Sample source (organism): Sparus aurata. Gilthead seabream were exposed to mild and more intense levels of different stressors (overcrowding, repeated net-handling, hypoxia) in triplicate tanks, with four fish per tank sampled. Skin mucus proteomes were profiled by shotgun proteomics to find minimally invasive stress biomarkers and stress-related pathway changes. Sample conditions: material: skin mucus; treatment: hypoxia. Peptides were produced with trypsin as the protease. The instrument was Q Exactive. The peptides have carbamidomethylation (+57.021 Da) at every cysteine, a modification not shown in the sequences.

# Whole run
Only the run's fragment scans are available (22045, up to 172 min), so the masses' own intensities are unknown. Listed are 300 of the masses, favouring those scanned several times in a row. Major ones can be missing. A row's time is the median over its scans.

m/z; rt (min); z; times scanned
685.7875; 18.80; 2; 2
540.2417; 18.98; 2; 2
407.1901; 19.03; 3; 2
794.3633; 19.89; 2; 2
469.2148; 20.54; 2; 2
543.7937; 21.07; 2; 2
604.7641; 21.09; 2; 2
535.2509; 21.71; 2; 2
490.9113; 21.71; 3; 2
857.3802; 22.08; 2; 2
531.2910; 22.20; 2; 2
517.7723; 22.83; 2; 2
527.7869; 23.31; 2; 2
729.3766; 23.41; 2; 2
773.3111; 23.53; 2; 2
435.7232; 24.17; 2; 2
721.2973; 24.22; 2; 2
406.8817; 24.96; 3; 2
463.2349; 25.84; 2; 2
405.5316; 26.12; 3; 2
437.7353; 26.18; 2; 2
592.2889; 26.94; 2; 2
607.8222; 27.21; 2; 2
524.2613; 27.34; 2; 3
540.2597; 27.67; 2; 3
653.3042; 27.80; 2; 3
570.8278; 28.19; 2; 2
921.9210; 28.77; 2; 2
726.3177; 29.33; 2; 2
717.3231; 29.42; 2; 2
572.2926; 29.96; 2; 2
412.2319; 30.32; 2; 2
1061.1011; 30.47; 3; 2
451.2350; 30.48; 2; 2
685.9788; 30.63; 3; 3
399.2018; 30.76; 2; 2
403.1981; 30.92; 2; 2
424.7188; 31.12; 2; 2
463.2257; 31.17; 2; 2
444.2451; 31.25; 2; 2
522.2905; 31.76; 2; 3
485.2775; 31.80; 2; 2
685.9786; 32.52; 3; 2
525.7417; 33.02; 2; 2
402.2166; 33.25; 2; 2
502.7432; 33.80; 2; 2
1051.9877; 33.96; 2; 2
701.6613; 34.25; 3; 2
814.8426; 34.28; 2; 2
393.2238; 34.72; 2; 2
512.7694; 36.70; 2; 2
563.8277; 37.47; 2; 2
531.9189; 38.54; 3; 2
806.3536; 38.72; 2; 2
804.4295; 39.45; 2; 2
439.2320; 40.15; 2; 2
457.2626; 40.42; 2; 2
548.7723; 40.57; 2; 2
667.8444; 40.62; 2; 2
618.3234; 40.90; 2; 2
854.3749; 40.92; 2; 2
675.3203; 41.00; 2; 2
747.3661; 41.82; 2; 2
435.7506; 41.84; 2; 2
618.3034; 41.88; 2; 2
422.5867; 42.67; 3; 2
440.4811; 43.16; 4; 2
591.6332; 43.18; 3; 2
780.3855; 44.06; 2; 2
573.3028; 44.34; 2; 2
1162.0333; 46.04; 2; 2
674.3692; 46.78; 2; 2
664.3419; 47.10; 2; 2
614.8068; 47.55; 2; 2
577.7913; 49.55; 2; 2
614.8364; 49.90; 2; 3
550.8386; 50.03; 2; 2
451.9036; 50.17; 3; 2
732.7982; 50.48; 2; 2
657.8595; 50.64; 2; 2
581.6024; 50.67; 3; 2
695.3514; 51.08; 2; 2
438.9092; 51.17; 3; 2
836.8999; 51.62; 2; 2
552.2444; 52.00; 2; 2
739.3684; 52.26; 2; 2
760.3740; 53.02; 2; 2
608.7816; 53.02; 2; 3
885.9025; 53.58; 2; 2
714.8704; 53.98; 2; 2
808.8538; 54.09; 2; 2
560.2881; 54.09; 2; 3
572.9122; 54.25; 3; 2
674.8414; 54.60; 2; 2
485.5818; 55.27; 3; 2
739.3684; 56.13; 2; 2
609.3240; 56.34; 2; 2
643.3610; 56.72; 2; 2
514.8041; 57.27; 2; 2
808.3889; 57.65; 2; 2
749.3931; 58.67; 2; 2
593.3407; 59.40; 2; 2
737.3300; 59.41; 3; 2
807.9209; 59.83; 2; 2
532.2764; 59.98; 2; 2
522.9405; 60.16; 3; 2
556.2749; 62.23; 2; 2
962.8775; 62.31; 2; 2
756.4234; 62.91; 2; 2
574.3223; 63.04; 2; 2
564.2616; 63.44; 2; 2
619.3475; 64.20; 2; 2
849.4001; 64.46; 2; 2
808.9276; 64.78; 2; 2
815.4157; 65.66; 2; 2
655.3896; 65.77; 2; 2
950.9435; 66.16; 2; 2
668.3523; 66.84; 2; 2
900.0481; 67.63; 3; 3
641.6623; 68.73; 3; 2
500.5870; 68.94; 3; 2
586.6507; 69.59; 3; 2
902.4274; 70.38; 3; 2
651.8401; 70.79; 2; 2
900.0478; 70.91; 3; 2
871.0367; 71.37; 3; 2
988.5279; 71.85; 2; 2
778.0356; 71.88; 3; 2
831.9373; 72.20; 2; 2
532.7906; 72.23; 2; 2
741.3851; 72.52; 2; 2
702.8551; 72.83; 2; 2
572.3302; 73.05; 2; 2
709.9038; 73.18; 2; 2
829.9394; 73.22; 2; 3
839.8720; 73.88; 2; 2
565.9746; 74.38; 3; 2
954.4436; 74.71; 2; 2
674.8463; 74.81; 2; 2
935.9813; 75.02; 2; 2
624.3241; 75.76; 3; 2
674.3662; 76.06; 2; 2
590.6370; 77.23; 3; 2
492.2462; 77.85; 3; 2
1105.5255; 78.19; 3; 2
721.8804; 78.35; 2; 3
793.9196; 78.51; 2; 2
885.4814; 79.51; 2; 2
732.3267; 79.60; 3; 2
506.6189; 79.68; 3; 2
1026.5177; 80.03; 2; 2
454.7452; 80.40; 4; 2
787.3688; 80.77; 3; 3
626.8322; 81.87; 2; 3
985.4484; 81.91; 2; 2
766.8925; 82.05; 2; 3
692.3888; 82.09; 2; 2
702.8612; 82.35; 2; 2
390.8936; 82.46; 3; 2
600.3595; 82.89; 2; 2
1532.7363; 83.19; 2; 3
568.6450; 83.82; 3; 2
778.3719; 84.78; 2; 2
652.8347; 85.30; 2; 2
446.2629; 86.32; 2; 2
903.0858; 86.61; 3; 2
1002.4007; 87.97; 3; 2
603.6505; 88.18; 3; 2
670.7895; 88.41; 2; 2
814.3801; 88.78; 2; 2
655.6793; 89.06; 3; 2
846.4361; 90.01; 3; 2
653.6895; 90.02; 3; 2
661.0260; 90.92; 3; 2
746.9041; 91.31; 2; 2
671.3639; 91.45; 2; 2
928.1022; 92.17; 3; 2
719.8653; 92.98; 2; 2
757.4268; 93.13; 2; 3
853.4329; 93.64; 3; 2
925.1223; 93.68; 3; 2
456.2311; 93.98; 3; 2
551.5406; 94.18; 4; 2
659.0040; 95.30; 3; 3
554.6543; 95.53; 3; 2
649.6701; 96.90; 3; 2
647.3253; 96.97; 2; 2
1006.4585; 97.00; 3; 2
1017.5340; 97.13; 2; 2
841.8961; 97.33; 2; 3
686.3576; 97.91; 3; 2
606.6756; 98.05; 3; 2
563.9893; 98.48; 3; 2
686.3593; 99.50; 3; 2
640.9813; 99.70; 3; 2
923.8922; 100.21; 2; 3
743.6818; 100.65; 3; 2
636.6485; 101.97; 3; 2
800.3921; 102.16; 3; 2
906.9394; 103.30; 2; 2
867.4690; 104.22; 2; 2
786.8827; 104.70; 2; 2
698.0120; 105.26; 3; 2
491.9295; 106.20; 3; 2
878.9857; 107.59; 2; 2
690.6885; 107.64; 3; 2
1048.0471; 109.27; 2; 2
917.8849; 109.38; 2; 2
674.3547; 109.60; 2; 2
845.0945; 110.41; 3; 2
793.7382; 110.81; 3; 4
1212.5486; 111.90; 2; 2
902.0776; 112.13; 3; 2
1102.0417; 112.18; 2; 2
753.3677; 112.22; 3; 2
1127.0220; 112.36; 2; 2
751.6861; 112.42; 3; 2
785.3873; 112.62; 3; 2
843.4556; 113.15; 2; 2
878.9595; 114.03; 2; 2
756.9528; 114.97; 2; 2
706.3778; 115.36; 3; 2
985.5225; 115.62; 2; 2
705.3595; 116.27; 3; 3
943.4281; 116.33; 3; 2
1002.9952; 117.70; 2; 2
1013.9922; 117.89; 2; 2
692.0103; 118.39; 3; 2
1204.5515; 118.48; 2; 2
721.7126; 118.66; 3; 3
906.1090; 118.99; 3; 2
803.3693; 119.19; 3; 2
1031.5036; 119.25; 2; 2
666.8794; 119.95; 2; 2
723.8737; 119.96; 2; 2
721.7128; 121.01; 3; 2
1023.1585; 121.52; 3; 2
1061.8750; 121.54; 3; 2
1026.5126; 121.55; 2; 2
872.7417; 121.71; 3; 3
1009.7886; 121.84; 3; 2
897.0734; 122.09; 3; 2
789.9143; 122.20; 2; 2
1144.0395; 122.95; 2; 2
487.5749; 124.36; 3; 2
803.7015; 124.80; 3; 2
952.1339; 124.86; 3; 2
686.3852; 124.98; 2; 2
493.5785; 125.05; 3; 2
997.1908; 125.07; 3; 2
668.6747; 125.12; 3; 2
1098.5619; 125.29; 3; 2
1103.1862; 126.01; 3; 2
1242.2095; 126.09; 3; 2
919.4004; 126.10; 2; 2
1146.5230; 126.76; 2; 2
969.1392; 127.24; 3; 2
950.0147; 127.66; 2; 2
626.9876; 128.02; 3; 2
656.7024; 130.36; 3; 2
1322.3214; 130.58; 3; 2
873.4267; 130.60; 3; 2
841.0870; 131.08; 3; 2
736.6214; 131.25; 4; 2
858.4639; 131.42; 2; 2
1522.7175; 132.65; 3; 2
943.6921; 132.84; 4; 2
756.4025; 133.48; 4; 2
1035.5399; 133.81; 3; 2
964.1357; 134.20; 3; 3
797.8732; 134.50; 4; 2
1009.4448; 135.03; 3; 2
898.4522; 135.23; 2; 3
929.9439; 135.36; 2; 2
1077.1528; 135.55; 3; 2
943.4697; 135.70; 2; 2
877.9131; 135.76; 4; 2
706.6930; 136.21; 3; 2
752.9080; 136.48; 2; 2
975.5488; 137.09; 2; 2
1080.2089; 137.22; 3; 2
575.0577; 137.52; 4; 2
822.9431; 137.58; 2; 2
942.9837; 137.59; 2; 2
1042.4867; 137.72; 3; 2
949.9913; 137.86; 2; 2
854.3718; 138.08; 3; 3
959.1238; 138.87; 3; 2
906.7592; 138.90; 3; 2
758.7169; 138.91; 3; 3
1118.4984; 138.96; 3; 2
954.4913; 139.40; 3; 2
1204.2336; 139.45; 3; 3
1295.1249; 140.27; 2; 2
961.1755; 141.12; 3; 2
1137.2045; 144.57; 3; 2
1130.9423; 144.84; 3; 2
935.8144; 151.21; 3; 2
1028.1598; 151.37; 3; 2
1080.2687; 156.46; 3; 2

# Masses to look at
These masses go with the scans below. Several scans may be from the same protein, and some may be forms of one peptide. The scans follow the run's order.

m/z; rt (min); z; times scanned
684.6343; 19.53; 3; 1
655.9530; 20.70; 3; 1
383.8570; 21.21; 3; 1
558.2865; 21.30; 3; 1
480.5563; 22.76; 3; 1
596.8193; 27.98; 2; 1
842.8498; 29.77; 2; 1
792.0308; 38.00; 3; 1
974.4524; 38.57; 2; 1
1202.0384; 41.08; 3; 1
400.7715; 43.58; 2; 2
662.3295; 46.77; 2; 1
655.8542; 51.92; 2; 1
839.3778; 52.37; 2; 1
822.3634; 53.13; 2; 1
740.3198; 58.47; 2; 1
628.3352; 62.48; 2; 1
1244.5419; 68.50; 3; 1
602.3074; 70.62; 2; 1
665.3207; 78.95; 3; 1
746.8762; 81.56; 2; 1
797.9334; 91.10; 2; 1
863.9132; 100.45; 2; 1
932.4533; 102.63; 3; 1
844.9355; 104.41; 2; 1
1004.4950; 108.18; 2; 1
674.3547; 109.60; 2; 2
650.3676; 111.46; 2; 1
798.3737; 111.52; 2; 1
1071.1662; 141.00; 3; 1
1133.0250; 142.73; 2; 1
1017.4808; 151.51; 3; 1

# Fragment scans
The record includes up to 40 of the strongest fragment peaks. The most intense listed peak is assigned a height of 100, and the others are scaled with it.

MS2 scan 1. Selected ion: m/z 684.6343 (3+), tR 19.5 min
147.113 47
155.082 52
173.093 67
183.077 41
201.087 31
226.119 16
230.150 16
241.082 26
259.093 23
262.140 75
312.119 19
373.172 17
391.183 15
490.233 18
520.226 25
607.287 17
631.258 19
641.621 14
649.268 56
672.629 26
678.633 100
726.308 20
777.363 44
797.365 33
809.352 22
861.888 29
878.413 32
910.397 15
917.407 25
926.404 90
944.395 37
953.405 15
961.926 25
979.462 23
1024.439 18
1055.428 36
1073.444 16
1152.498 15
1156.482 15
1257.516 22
Peak annotations: 147.113 (y1), 173.093 (a2), 183.077 (b2-H2O), 201.087 (b2), 230.150 (internal-TK), 241.082 (internal-EE-H2O), 259.093 (internal-EE), 262.140 (y2), 312.119 (b3-H2O), 373.172 (y3-H2O), 391.183 (y3), 490.233 (y8++), 520.226 (y4), 631.258 (y5-H2O), 641.621 (y16+++), 649.268 (y5), 678.633 (p-H2O+++), 726.308 (b6-H2O), 777.363 (y6), 797.365 (y13++), 861.888 (y14++), 878.413 (y7), 917.407 (y15-H2O++), 926.404 (y15++), 944.395 (b8), 953.405 (b16++), 961.926 (y16++), 979.462 (y8), 1055.428 (b9-H2O), 1073.444 (b9), 1156.482 (b10-H2O), 1257.516 (b11-H2O)
Peptide matches:
1. EAEEERAEETTKEEEDK [high, 99%]

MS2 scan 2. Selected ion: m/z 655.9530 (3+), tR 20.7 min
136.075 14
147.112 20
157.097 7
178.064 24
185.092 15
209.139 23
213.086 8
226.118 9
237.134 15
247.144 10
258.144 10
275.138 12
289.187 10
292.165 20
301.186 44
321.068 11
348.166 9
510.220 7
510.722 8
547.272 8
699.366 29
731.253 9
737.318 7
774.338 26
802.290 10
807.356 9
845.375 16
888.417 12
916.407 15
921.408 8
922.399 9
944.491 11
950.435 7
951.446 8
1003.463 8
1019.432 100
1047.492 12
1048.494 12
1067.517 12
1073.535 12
Peak annotations: 147.112 (y1), 301.186 (y3), 321.068 (b2), 699.366 (y7)
Peptide matches:
1. CCTTDLCNNKPATEPGK [fairly high, 90%]
Further peaks fit a co-eluting peptide: RAEAGSSDAAPSSDGSLDAAK (3+, m/z 654.97): 289.187 (y3), 774.338 (b8), 845.375 (b9), 916.407 (b10), 1047.492 (y11)

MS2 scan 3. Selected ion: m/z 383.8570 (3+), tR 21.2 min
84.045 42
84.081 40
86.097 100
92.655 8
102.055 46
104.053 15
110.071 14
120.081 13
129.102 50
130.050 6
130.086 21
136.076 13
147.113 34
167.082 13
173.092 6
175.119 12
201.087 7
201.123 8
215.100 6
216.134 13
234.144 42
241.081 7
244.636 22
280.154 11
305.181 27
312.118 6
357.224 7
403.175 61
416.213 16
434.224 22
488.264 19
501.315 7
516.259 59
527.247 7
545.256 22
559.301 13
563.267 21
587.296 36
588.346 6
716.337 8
Peak annotations: 84.045 (immonium E-H2O), 84.081 (immonium K-NH3), 86.097 (immonium L/I), 102.055 (immonium E), 104.053 (immonium M), 129.102 (y1-H2O), 130.086 (y1-NH3), 147.113 (y1), 173.092 (internal-AE-CO), 201.087 (internal-AE), 216.134 (y2-H2O), 234.144 (y2), 305.181 (y3), 403.175 (b3), 416.213 (y4-H2O), 434.224 (y4), 488.264 (a4), 516.259 (b4), 545.256 (y5-H2O), 559.301 (a5), 563.267 (y5), 587.296 (b5), 716.337 (b6)
Peptide matches:
1. MRDLAEEASK [high, 99%]

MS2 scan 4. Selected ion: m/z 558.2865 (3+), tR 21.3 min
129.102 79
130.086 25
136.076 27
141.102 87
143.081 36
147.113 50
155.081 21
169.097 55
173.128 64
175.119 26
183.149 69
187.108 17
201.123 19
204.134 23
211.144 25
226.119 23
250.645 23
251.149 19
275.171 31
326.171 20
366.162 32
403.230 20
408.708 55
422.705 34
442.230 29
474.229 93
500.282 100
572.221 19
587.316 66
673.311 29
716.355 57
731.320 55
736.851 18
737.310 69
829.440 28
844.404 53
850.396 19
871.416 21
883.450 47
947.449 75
Peak annotations: 129.102 (y1-H2O), 130.086 (y1-NH3), 143.081 (b2), 147.113 (y1), 187.108 (y2-NH3), 204.134 (y2), 226.119 (internal-PGA), 250.645 (y6++), 275.171 (y3), 366.162 (b7++), 403.230 (y5), 422.705 (b8++), 500.282 (y6), 587.316 (y7), 716.355 (y8), 731.320 (b7), 829.440 (y9), 844.404 (b8)
Peptide matches:
1. AAQAHHDIIESPGAAGK [high, 99%]

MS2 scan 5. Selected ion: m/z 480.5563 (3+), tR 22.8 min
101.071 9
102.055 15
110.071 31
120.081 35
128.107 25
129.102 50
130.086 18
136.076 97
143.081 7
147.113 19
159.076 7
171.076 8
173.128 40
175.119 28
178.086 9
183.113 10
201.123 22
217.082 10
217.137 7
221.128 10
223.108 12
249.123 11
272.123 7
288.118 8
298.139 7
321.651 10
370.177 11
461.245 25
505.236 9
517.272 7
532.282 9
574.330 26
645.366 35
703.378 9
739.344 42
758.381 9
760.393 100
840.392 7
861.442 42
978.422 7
Peak annotations: 102.055 (immonium E), 110.071 (immonium H), 120.081 (immonium F), 136.076 (immonium Y), 175.119 (y1), 223.108 (a2), 321.651 (y5++), 370.177 (y6++), 505.236 (y4), 739.344 (y6), 840.392 (y7)
Peptide matches:
1. YSTTFTPHNSER [fairly high, 90%]

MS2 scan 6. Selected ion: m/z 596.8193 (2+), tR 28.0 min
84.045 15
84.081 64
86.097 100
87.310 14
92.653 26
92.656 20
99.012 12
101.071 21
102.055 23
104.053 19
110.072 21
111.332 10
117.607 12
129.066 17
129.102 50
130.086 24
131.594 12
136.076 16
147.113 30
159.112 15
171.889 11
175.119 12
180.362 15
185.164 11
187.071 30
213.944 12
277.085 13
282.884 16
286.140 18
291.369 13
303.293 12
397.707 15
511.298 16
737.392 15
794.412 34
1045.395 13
Peak annotations: 84.045 (immonium E-H2O), 84.081 (immonium K-NH3), 86.097 (immonium L/I), 102.055 (a1), 110.072 (immonium H), 129.102 (y1-H2O), 130.086 (y1-NH3), 147.113 (y1), 187.071 (b2), 286.140 (b3), 397.707 (y7++), 511.298 (y4), 737.392 (y6), 794.412 (y7)
Peptide matches:
1. EGVIGPELHNK [high, 99%]

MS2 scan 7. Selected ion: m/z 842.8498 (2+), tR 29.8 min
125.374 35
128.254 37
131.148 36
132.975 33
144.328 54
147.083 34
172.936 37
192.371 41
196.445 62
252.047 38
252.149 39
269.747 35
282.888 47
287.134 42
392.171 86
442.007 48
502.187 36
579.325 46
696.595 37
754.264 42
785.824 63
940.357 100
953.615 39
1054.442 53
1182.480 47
Peak annotations: 287.134 (b3), 392.171 (y3), 754.264 (y6), 940.357 (y8), 1182.480 (y10)
Peptide matches:
1. TGQSEELVSCSDCGR [fairly high, 90%]

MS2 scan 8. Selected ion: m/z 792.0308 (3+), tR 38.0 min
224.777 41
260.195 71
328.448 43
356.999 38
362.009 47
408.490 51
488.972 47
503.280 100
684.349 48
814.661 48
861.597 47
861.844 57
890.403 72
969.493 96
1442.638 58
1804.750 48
Peak annotations: 260.195 (y2), 503.280 (y5), 684.349 (b6), 890.403 (y8)
Peptide matches:
1. ESIKPEPATSGEEEEEEGADIK [low, 60%]

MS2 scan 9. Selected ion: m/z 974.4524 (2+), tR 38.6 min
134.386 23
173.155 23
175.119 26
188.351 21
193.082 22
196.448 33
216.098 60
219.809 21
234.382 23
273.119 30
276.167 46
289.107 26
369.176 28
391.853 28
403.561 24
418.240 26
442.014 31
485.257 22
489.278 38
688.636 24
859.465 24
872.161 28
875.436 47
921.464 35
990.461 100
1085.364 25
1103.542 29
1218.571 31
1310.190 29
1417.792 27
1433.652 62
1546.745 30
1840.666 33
Peak annotations: 175.119 (y1), 216.098 (b2), 273.119 (b3), 276.167 (y2), 418.240 (y4), 489.278 (y5), 875.436 (y9), 990.461 (y10), 1103.542 (y11), 1218.571 (y12), 1433.652 (y14), 1546.745 (y15)
Peptide matches:
1. SQGELSQDLN(+0.98)GNSQAAATR [high, 99%]

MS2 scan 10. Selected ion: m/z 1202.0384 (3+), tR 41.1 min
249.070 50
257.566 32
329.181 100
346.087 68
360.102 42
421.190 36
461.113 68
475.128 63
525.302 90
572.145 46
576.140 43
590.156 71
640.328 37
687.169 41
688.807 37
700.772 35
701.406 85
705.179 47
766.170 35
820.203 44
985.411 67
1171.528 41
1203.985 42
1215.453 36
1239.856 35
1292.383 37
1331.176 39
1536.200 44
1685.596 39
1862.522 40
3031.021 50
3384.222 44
Peak annotations: -
Peptide matches: not identified

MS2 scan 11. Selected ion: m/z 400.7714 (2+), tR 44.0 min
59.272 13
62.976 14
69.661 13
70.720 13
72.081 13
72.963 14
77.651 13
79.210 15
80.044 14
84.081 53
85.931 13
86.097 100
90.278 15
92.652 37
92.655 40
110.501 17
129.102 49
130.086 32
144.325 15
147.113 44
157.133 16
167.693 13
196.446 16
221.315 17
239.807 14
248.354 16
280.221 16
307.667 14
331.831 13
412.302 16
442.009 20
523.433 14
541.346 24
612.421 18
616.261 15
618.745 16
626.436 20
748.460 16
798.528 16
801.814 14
Peak annotations: -
Peptide matches: no confident match

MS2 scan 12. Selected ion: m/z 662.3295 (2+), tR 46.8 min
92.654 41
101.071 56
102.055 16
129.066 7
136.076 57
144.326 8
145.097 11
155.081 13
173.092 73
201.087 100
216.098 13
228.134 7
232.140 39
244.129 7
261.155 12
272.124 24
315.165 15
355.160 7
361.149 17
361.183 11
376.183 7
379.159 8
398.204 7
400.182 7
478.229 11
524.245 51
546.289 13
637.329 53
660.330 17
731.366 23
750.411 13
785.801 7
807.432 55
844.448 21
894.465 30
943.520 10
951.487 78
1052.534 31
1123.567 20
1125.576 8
Peak annotations: 102.055 (immonium E), 136.076 (immonium Y), 173.092 (a2), 201.087 (b2), 232.140 (y2), 244.129 (a3), 272.124 (b3), 315.165 (internal-GSGL), 355.160 (b4-H2O), 361.183 (y3), 524.245 (y4), 637.329 (y5), 750.411 (y6), 807.432 (y7), 894.465 (y8), 951.487 (y9), 1052.534 (y10), 1123.567 (y11)
Peptide matches:
1. AEATGSGLIYEGR [high, 99%]
Further peaks fit a co-eluting peptide: YSQVLANGLDNK (2+, m/z 661.34): 261.155 (y2), 376.183 (y3), 379.159 (b3), 478.229 (b4), 546.289 (y5), 660.330 (y6), 731.366 (y7), 844.448 (y8), 943.520 (y9)

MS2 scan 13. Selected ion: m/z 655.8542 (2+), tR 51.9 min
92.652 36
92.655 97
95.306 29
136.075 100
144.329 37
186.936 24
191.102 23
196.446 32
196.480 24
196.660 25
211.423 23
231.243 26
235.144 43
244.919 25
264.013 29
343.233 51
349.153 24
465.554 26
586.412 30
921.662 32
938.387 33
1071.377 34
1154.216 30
Peak annotations: -
Peptide matches: not identified

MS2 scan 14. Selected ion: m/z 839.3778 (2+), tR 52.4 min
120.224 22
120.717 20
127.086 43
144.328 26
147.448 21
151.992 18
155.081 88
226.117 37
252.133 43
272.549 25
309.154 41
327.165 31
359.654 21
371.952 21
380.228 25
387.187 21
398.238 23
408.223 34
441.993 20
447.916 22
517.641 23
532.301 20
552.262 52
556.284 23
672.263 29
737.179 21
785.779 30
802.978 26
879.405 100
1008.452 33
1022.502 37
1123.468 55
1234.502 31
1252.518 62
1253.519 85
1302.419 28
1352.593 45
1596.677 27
Peak annotations: 127.086 (a2), 155.081 (b2), 226.117 (b3), 309.154 (b4-H2O), 327.165 (b4), 387.187 (y3-H2O), 408.223 (b5-H2O), 552.262 (y4), 879.405 (y7), 1008.452 (y8), 1123.468 (y9), 1234.502 (y10-H2O), 1252.518 (y10), 1253.519 (y10 iso1)
Peptide matches:
1. GPATVEDEPTEFEEK [high, 99%]

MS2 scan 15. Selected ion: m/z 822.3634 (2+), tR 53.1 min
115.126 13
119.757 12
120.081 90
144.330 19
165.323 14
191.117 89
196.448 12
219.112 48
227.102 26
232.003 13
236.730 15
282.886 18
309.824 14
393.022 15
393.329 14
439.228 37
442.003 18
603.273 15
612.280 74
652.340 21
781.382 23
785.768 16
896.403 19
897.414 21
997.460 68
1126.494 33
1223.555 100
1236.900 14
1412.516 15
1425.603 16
Peak annotations: 120.081 (immonium F), 191.117 (a2), 219.112 (b2), 227.102 (internal-PE), 439.228 (y3), 603.273 (y10-H2O++), 612.280 (y10++), 652.340 (y5), 781.382 (y6), 896.403 (y7), 897.414 (y7 iso1), 997.460 (y8), 1126.494 (y9), 1223.555 (y10), 1425.603 (y12)
Peptide matches:
1. AFSDPETDENVTYR [high, 99%]

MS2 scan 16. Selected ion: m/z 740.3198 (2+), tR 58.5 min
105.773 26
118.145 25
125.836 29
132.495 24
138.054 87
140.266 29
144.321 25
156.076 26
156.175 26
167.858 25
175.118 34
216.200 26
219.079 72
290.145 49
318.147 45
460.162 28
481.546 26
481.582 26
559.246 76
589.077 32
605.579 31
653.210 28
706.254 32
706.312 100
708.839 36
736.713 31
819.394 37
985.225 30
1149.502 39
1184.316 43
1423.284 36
Peak annotations: 175.118 (y1), 290.145 (y2), 559.246 (y5), 706.312 (y6), 819.394 (y7), 1149.502 (y10)
Peptide matches:
1. DSQDSQLFGPDDR [high, 99%]

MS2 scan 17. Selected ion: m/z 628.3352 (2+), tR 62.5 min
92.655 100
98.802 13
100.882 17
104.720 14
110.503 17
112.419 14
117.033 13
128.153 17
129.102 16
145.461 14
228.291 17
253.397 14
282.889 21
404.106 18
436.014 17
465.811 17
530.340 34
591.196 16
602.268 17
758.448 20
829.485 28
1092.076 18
Peak annotations: 129.102 (y1-H2O), 530.340 (y5), 758.448 (y7), 829.485 (y8)
Peptide matches:
1. (-17.03)-QSVEADIGGLRK [fairly high, 90%]

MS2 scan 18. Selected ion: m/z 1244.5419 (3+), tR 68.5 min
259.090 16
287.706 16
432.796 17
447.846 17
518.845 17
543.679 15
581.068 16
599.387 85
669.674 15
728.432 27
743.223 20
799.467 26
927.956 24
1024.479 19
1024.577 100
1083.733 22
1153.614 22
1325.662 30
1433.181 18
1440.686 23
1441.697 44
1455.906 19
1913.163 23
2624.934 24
Peak annotations: 259.090 (internal-EE), 599.387 (y5), 728.432 (y6), 799.467 (y7), 1024.577 (y9), 1153.614 (y10), 1325.662 (y12), 1440.686 (y13), 1441.697 (y13 iso1)
Peptide matches:
1. QQDKEEEEEEEAAGASEENSADGDEPQAEPTILR as its M+1 isotope [low, 55%]

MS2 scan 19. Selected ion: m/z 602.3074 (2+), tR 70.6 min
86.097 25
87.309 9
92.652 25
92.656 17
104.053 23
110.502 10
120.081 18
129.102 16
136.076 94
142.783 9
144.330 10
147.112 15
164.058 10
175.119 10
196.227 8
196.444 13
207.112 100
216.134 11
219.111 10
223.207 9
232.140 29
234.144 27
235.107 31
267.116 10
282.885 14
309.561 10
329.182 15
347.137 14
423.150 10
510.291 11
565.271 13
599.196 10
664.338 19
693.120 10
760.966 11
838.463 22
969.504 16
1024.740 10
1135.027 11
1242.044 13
Peak annotations: 86.097 (immonium L/I), 104.053 (immonium M), 129.102 (y1-H2O), 136.076 (immonium Y), 147.112 (y1), 207.112 (a2), 216.134 (y2-H2O), 234.144 (y2), 235.107 (b2), 329.182 (internal-TNL), 347.137 (internal-MTN), 510.291 (y4), 838.463 (y7), 969.504 (y8)
Peptide matches:
1. AYMTNLYLSK [high, 99%]

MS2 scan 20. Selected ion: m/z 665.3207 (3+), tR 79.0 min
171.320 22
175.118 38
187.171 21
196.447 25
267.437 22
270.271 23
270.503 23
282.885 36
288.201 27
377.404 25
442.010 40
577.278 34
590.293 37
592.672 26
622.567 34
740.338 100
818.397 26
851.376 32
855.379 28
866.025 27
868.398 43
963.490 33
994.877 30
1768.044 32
Peak annotations: 175.118 (y1), 288.201 (y2), 577.278 (y4), 590.293 (b5-NH3), 740.338 (y5), 818.397 (b7-NH3), 851.376 (y6-NH3), 868.398 (y6), 963.490 (b8)
Peptide matches:
1. QLVHELDQYQYCELR [fairly high, 90%]

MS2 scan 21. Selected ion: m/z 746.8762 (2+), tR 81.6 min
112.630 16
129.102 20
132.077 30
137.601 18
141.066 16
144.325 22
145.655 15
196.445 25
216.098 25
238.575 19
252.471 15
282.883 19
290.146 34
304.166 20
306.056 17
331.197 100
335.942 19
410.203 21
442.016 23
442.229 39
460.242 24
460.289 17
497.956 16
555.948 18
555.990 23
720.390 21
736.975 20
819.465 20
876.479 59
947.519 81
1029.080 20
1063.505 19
Peak annotations: 129.102 (y1-H2O), 141.066 (b2-H2O), 216.098 (internal-TN), 304.166 (internal-GVF), 331.197 (y3), 442.229 (y4-H2O), 460.242 (y4), 720.390 (y6), 819.465 (y7), 876.479 (y8), 947.519 (y9)
Peptide matches:
1. GTNCIAGVFIEPSK [fairly high, 90%]

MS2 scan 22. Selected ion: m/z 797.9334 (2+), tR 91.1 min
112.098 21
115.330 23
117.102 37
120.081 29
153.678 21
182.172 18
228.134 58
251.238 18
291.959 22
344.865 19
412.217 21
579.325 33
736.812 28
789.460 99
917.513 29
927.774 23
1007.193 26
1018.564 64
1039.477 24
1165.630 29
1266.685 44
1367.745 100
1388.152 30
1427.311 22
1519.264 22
Peak annotations: 120.081 (immonium F), 228.134 (b2), 412.217 (b4-H2O), 579.325 (y5), 789.460 (y7), 917.513 (y8), 1018.564 (y9), 1165.630 (y10), 1266.685 (y11), 1367.745 (y12)
Peptide matches:
1. VQTTFTQPLYAGLR [medium, 70%]
2. VQTTFTQPLYAGIR [very low, 30%]

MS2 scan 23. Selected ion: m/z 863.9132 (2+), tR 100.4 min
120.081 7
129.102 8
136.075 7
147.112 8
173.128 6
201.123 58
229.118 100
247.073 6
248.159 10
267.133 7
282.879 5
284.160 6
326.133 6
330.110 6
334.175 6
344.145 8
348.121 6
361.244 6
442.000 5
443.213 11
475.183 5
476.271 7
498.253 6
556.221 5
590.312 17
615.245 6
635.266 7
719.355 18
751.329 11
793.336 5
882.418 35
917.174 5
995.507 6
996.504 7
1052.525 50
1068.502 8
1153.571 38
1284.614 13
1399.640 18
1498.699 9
Peak annotations: 129.102 (y1-H2O), 136.075 (immonium Y), 147.112 (y1), 201.123 (a2), 229.118 (b2), 247.073 (internal-DM), 248.159 (y2), 326.133 (internal-EVD-H2O), 330.110 (internal-DMT-H2O), 334.175 (internal-GLY), 344.145 (internal-EVD), 348.121 (internal-DMT), 361.244 (y3), 443.213 (b4), 475.183 (internal-EVDM), 476.271 (y4), 498.253 (y8++), 590.312 (y5), 719.355 (y6), 882.418 (y7), 995.507 (y8), 996.504 (y8 iso1), 1052.525 (y9), 1153.571 (y10), 1284.614 (y11), 1399.640 (y12), 1498.699 (y13)
Peptide matches:
1. VEVDMTGLYENDLTK [high, 99%]

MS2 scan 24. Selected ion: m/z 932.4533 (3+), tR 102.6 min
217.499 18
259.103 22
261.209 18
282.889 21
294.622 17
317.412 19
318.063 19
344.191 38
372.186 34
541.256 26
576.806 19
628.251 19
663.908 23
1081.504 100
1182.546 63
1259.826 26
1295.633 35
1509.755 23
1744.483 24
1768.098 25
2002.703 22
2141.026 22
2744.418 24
Peak annotations: 259.103 (b3), 344.191 (a4), 372.186 (b4), 541.256 (y9++), 1081.504 (y9), 1182.546 (y10), 1295.633 (y11), 1509.755 (y13)
Peptide matches:
1. GSNILDSPAGSDATTIITPTSYSSFHR [low, 60%]

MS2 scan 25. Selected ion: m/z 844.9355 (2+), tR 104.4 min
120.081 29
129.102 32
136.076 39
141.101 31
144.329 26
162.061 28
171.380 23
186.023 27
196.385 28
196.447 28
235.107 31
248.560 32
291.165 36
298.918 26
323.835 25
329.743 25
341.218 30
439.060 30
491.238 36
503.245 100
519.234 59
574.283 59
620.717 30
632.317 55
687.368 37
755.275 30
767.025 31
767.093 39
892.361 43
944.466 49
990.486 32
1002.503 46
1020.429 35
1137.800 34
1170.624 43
Peak annotations: 120.081 (immonium F), 129.102 (y1-H2O), 136.076 (immonium Y), 235.107 (b2), 291.165 (y3), 491.238 (a4), 503.245 (y5), 519.234 (b4), 574.283 (y6), 632.317 (b5), 687.368 (y7), 944.466 (y9), 1002.503 (b8), 1170.624 (y11)
Peptide matches:
1. AYFHLLEQIAPDGSK [high, 99%]

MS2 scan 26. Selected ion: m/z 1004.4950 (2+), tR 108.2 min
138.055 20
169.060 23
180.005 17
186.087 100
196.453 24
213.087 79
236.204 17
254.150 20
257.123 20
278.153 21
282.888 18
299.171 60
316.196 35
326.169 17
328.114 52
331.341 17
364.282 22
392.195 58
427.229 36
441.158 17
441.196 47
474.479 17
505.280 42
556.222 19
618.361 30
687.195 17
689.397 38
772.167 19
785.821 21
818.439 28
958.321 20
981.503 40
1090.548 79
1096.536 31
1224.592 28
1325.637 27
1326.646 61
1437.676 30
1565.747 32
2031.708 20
Peak annotations: 169.060 (b2-NH3), 186.087 (b2), 257.123 (internal-QQ), 278.153 (y2), 299.171 (b3), 392.195 (y3), 427.229 (b4), 505.280 (y4), 618.361 (y5), 689.397 (y6), 818.439 (y7), 981.503 (y8), 1096.536 (y9), 1224.592 (y10), 1325.637 (y11)
Peptide matches:
1. ANIQQQTQDYEALLNMK [high, 99%]

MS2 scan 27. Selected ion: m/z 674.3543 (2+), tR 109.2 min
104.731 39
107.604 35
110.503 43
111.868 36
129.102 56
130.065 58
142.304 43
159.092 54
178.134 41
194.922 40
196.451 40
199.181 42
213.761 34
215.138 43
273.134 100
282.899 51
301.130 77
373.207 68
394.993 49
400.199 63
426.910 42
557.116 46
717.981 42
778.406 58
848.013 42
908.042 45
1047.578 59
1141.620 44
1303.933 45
Peak annotations: 129.102 (y1-H2O), 159.092 (immonium W), 273.134 (a2), 301.130 (b2), 400.199 (b3), 778.406 (y7), 1047.578 (y10)
Peptide matches:
1. NWVAVGLFEQGK [fairly high, 90%]

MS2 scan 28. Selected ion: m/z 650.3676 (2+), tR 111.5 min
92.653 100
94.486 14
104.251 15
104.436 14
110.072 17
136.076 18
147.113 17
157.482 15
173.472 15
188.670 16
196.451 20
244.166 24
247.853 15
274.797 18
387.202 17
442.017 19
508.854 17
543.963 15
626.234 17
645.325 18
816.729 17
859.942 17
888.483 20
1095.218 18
Peak annotations: -
Peptide matches: unknown

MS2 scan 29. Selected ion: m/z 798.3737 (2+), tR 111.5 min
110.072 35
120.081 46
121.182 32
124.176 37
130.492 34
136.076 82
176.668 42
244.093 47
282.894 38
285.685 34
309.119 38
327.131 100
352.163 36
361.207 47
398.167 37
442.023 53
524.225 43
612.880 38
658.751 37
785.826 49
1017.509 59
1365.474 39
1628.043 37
Peak annotations: 120.081 (immonium F), 136.076 (immonium Y), 244.093 (b2), 327.131 (b3-H2O), 361.207 (y3), 398.167 (b4-H2O), 1017.509 (y8)
Peptide matches:
1. ENTAYYQFFADVK [fairly high, 90%]

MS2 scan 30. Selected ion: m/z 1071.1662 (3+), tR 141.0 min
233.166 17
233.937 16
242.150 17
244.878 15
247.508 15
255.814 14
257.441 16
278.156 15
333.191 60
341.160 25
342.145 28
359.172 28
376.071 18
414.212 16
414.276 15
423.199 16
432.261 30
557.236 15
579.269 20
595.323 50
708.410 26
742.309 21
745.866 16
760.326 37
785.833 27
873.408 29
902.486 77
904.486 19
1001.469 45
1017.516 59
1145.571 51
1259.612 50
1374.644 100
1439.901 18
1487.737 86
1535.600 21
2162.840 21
Peak annotations: 242.150 (internal-LQ), 333.191 (y2), 341.160 (b3-H2O), 342.145 (b3-NH3), 359.172 (b3), 414.212 (internal-HIY), 423.199 (internal-N(+0.98)GHI), 432.261 (y3), 557.236 (b5-NH3), 595.323 (y4), 708.410 (y5), 742.309 (b7-H2O), 760.326 (b7), 873.408 (b8), 902.486 (y7), 1001.469 (b9), 1017.516 (y8), 1145.571 (y10), 1259.612 (y11), 1374.644 (y12), 1487.737 (y13)
Peptide matches:
1. NPFSQDALQSSECFILDNGAN(+0.98)GHIYVWK [high, 98%]

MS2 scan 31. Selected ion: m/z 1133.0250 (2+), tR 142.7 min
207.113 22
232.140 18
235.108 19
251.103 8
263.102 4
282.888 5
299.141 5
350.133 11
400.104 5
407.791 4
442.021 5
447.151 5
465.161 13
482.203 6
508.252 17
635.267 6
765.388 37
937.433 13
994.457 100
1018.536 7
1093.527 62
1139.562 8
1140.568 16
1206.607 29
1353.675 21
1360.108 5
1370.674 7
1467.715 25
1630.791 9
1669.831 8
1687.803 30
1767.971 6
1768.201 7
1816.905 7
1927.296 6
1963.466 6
Peak annotations: 207.113 (a2), 232.140 (y2), 235.108 (b2), 263.102 (internal-FD), 350.133 (b3), 447.151 (b4-H2O), 465.161 (b4), 482.203 (internal-GYNF), 508.252 (y4), 635.267 (b6), 765.388 (y7), 937.433 (y9), 994.457 (y10), 1093.527 (y11), 1206.607 (y12), 1353.675 (y13), 1467.715 (y14), 1630.791 (y15), 1687.803 (y16)
Peptide matches:
1. SFDDIGYNFIVGGDGTVFEGR [high, 99%]

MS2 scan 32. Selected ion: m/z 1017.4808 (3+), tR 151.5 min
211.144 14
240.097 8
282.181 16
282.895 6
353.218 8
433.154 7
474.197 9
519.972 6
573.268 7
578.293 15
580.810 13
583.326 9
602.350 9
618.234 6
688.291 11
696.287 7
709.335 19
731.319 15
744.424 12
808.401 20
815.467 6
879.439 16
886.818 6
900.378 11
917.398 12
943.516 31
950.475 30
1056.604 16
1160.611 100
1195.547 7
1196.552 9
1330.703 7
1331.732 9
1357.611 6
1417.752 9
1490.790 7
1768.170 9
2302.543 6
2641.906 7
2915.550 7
Peak annotations: 211.144 (internal-LP), 282.181 (internal-PIA), 353.218 (internal-PIAA), 433.154 (internal-STED), 578.293 (y5), 580.810 (y11++), 583.326 (internal-PIAAVM), 618.234 (b6), 709.335 (y6), 731.319 (b7), 808.401 (y7), 879.439 (y8), 900.378 (b8-NH3), 917.398 (b8), 950.475 (y9), 1160.611 (y11), 1417.752 (y14)
Peptide matches:
1. NASTEDLWDCLEQASGLPIAAVMGSWTK [fairly high, 90%]

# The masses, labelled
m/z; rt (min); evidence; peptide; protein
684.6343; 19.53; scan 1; EAEEERAEETTKEEEDK; Trichohyalin-like (A0A671TIU8)
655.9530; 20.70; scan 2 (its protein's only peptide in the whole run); CCTTDLCNNKPATEPGK; plaur (rests on one peptide)
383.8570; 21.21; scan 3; MRDLAEEASK; Plectin b (A0A671WSJ2)
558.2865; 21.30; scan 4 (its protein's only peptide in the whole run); AAQAHHDIIESPGAAGK; CRYZ (rests on one peptide)
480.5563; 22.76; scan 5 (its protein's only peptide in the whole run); YSTTFTPHNSER; DOCK6 (rests on one peptide)
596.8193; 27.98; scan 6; EGVIGPELHNK; Plectin b (A0A671WSJ2)
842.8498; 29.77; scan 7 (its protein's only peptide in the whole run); TGQSEELVSCSDCGR; dpf2 (rests on one peptide)
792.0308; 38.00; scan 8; ESIKPEPATSGEEEEEEGADIK (uncertain); Uncharacterized protein (A0A671X5H1), if the peptide is right
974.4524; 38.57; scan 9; SQGELSQDLN(+0.98)GNSQAAATR; STAT3
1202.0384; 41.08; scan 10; no label; -
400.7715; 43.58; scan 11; no label; -
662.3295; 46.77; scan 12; AEATGSGLIYEGR; Echotoxin-2-like (A0A671XIL3)
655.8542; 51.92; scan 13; no label; -
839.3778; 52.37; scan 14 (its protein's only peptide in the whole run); GPATVEDEPTEFEEK; GIPC2 (rests on one peptide)
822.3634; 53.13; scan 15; AFSDPETDENVTYR; Plectin b (A0A671WSJ2)
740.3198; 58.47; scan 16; DSQDSQLFGPDDR; Plectin b (A0A671WSJ2)
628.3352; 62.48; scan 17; (-17.03)-QSVEADIGGLRK; Keratin 18b (A0A671XAV3) (or a close relative)
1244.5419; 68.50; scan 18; QQDKEEEEEEEAAGASEENSADGDEPQAEPTILR as its M+1 isotope (uncertain); Trichohyalin-like (A0A671TIU8), if the peptide is right
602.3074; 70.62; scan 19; AYMTNLYLSK; 5'-nucleotidase, cytosolic IB b (A0A671Y2P5)
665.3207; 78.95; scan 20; QLVHELDQYQYCELR; PSME1
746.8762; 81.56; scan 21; GTNCIAGVFIEPSK; Plectin b (A0A671WSJ2)
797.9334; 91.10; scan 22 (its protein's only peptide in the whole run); VQTTFTQPLYAGLR (I or L uncertain); Tripartite motif-containing protein 16-like (A0A671UNE3) (rests on one peptide)
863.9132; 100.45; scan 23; VEVDMTGLYENDLTK; Plastin-3 (A0A671WPF7)
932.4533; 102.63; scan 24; GSNILDSPAGSDATTIITPTSYSSFHR (uncertain); LMO7, if the peptide is right
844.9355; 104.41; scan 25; AYFHLLEQIAPDGSK; Plastin-3 (A0A671WPF7)
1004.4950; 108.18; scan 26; ANIQQQTQDYEALLNMK; Keratin 18b (A0A671XAV3) (or a close relative)
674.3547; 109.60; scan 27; NWVAVGLFEQGK; Echotoxin-2-like (A0A671XIL3)
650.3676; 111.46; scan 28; no label; -
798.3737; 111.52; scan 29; ENTAYYQFFADVK; Plectin b (A0A671WSJ2)
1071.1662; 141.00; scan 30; NPFSQDALQSSECFILDNGAN(+0.98)GHIYVWK; GSN
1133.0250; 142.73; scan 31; SFDDIGYNFIVGGDGTVFEGR; pglyrp5
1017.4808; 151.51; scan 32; NASTEDLWDCLEQASGLPIAAVMGSWTK; NPEPPS

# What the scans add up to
- Scans 3, 6, 15, 16, 21 and 29: 6 peptides of Plectin b (LOC115567390, A0A671WSJ2). These scans cover residues 755-767, 972-984, 1850-1859, 2801-2811, 3066-3079 and 3555-3568 of its 4581 residues.
- Scans 12 and 27: 2 peptides of Echotoxin-2-like (LOC115571285, A0A671XIL3). These scans cover residues 105-116 and 138-150 of its 184 residues.
- Scans 17 and 26: 2 peptides of Keratin 18b (LOC115584132, A0A671XAV3). These scans cover residues 185-196 and 363-379 of its 411 residues.
- Scans 23 and 25: 2 peptides of Plastin-3 (LOC115568982, A0A671WPF7). These scans cover residues 285-299 and 305-319 of its 612 residues.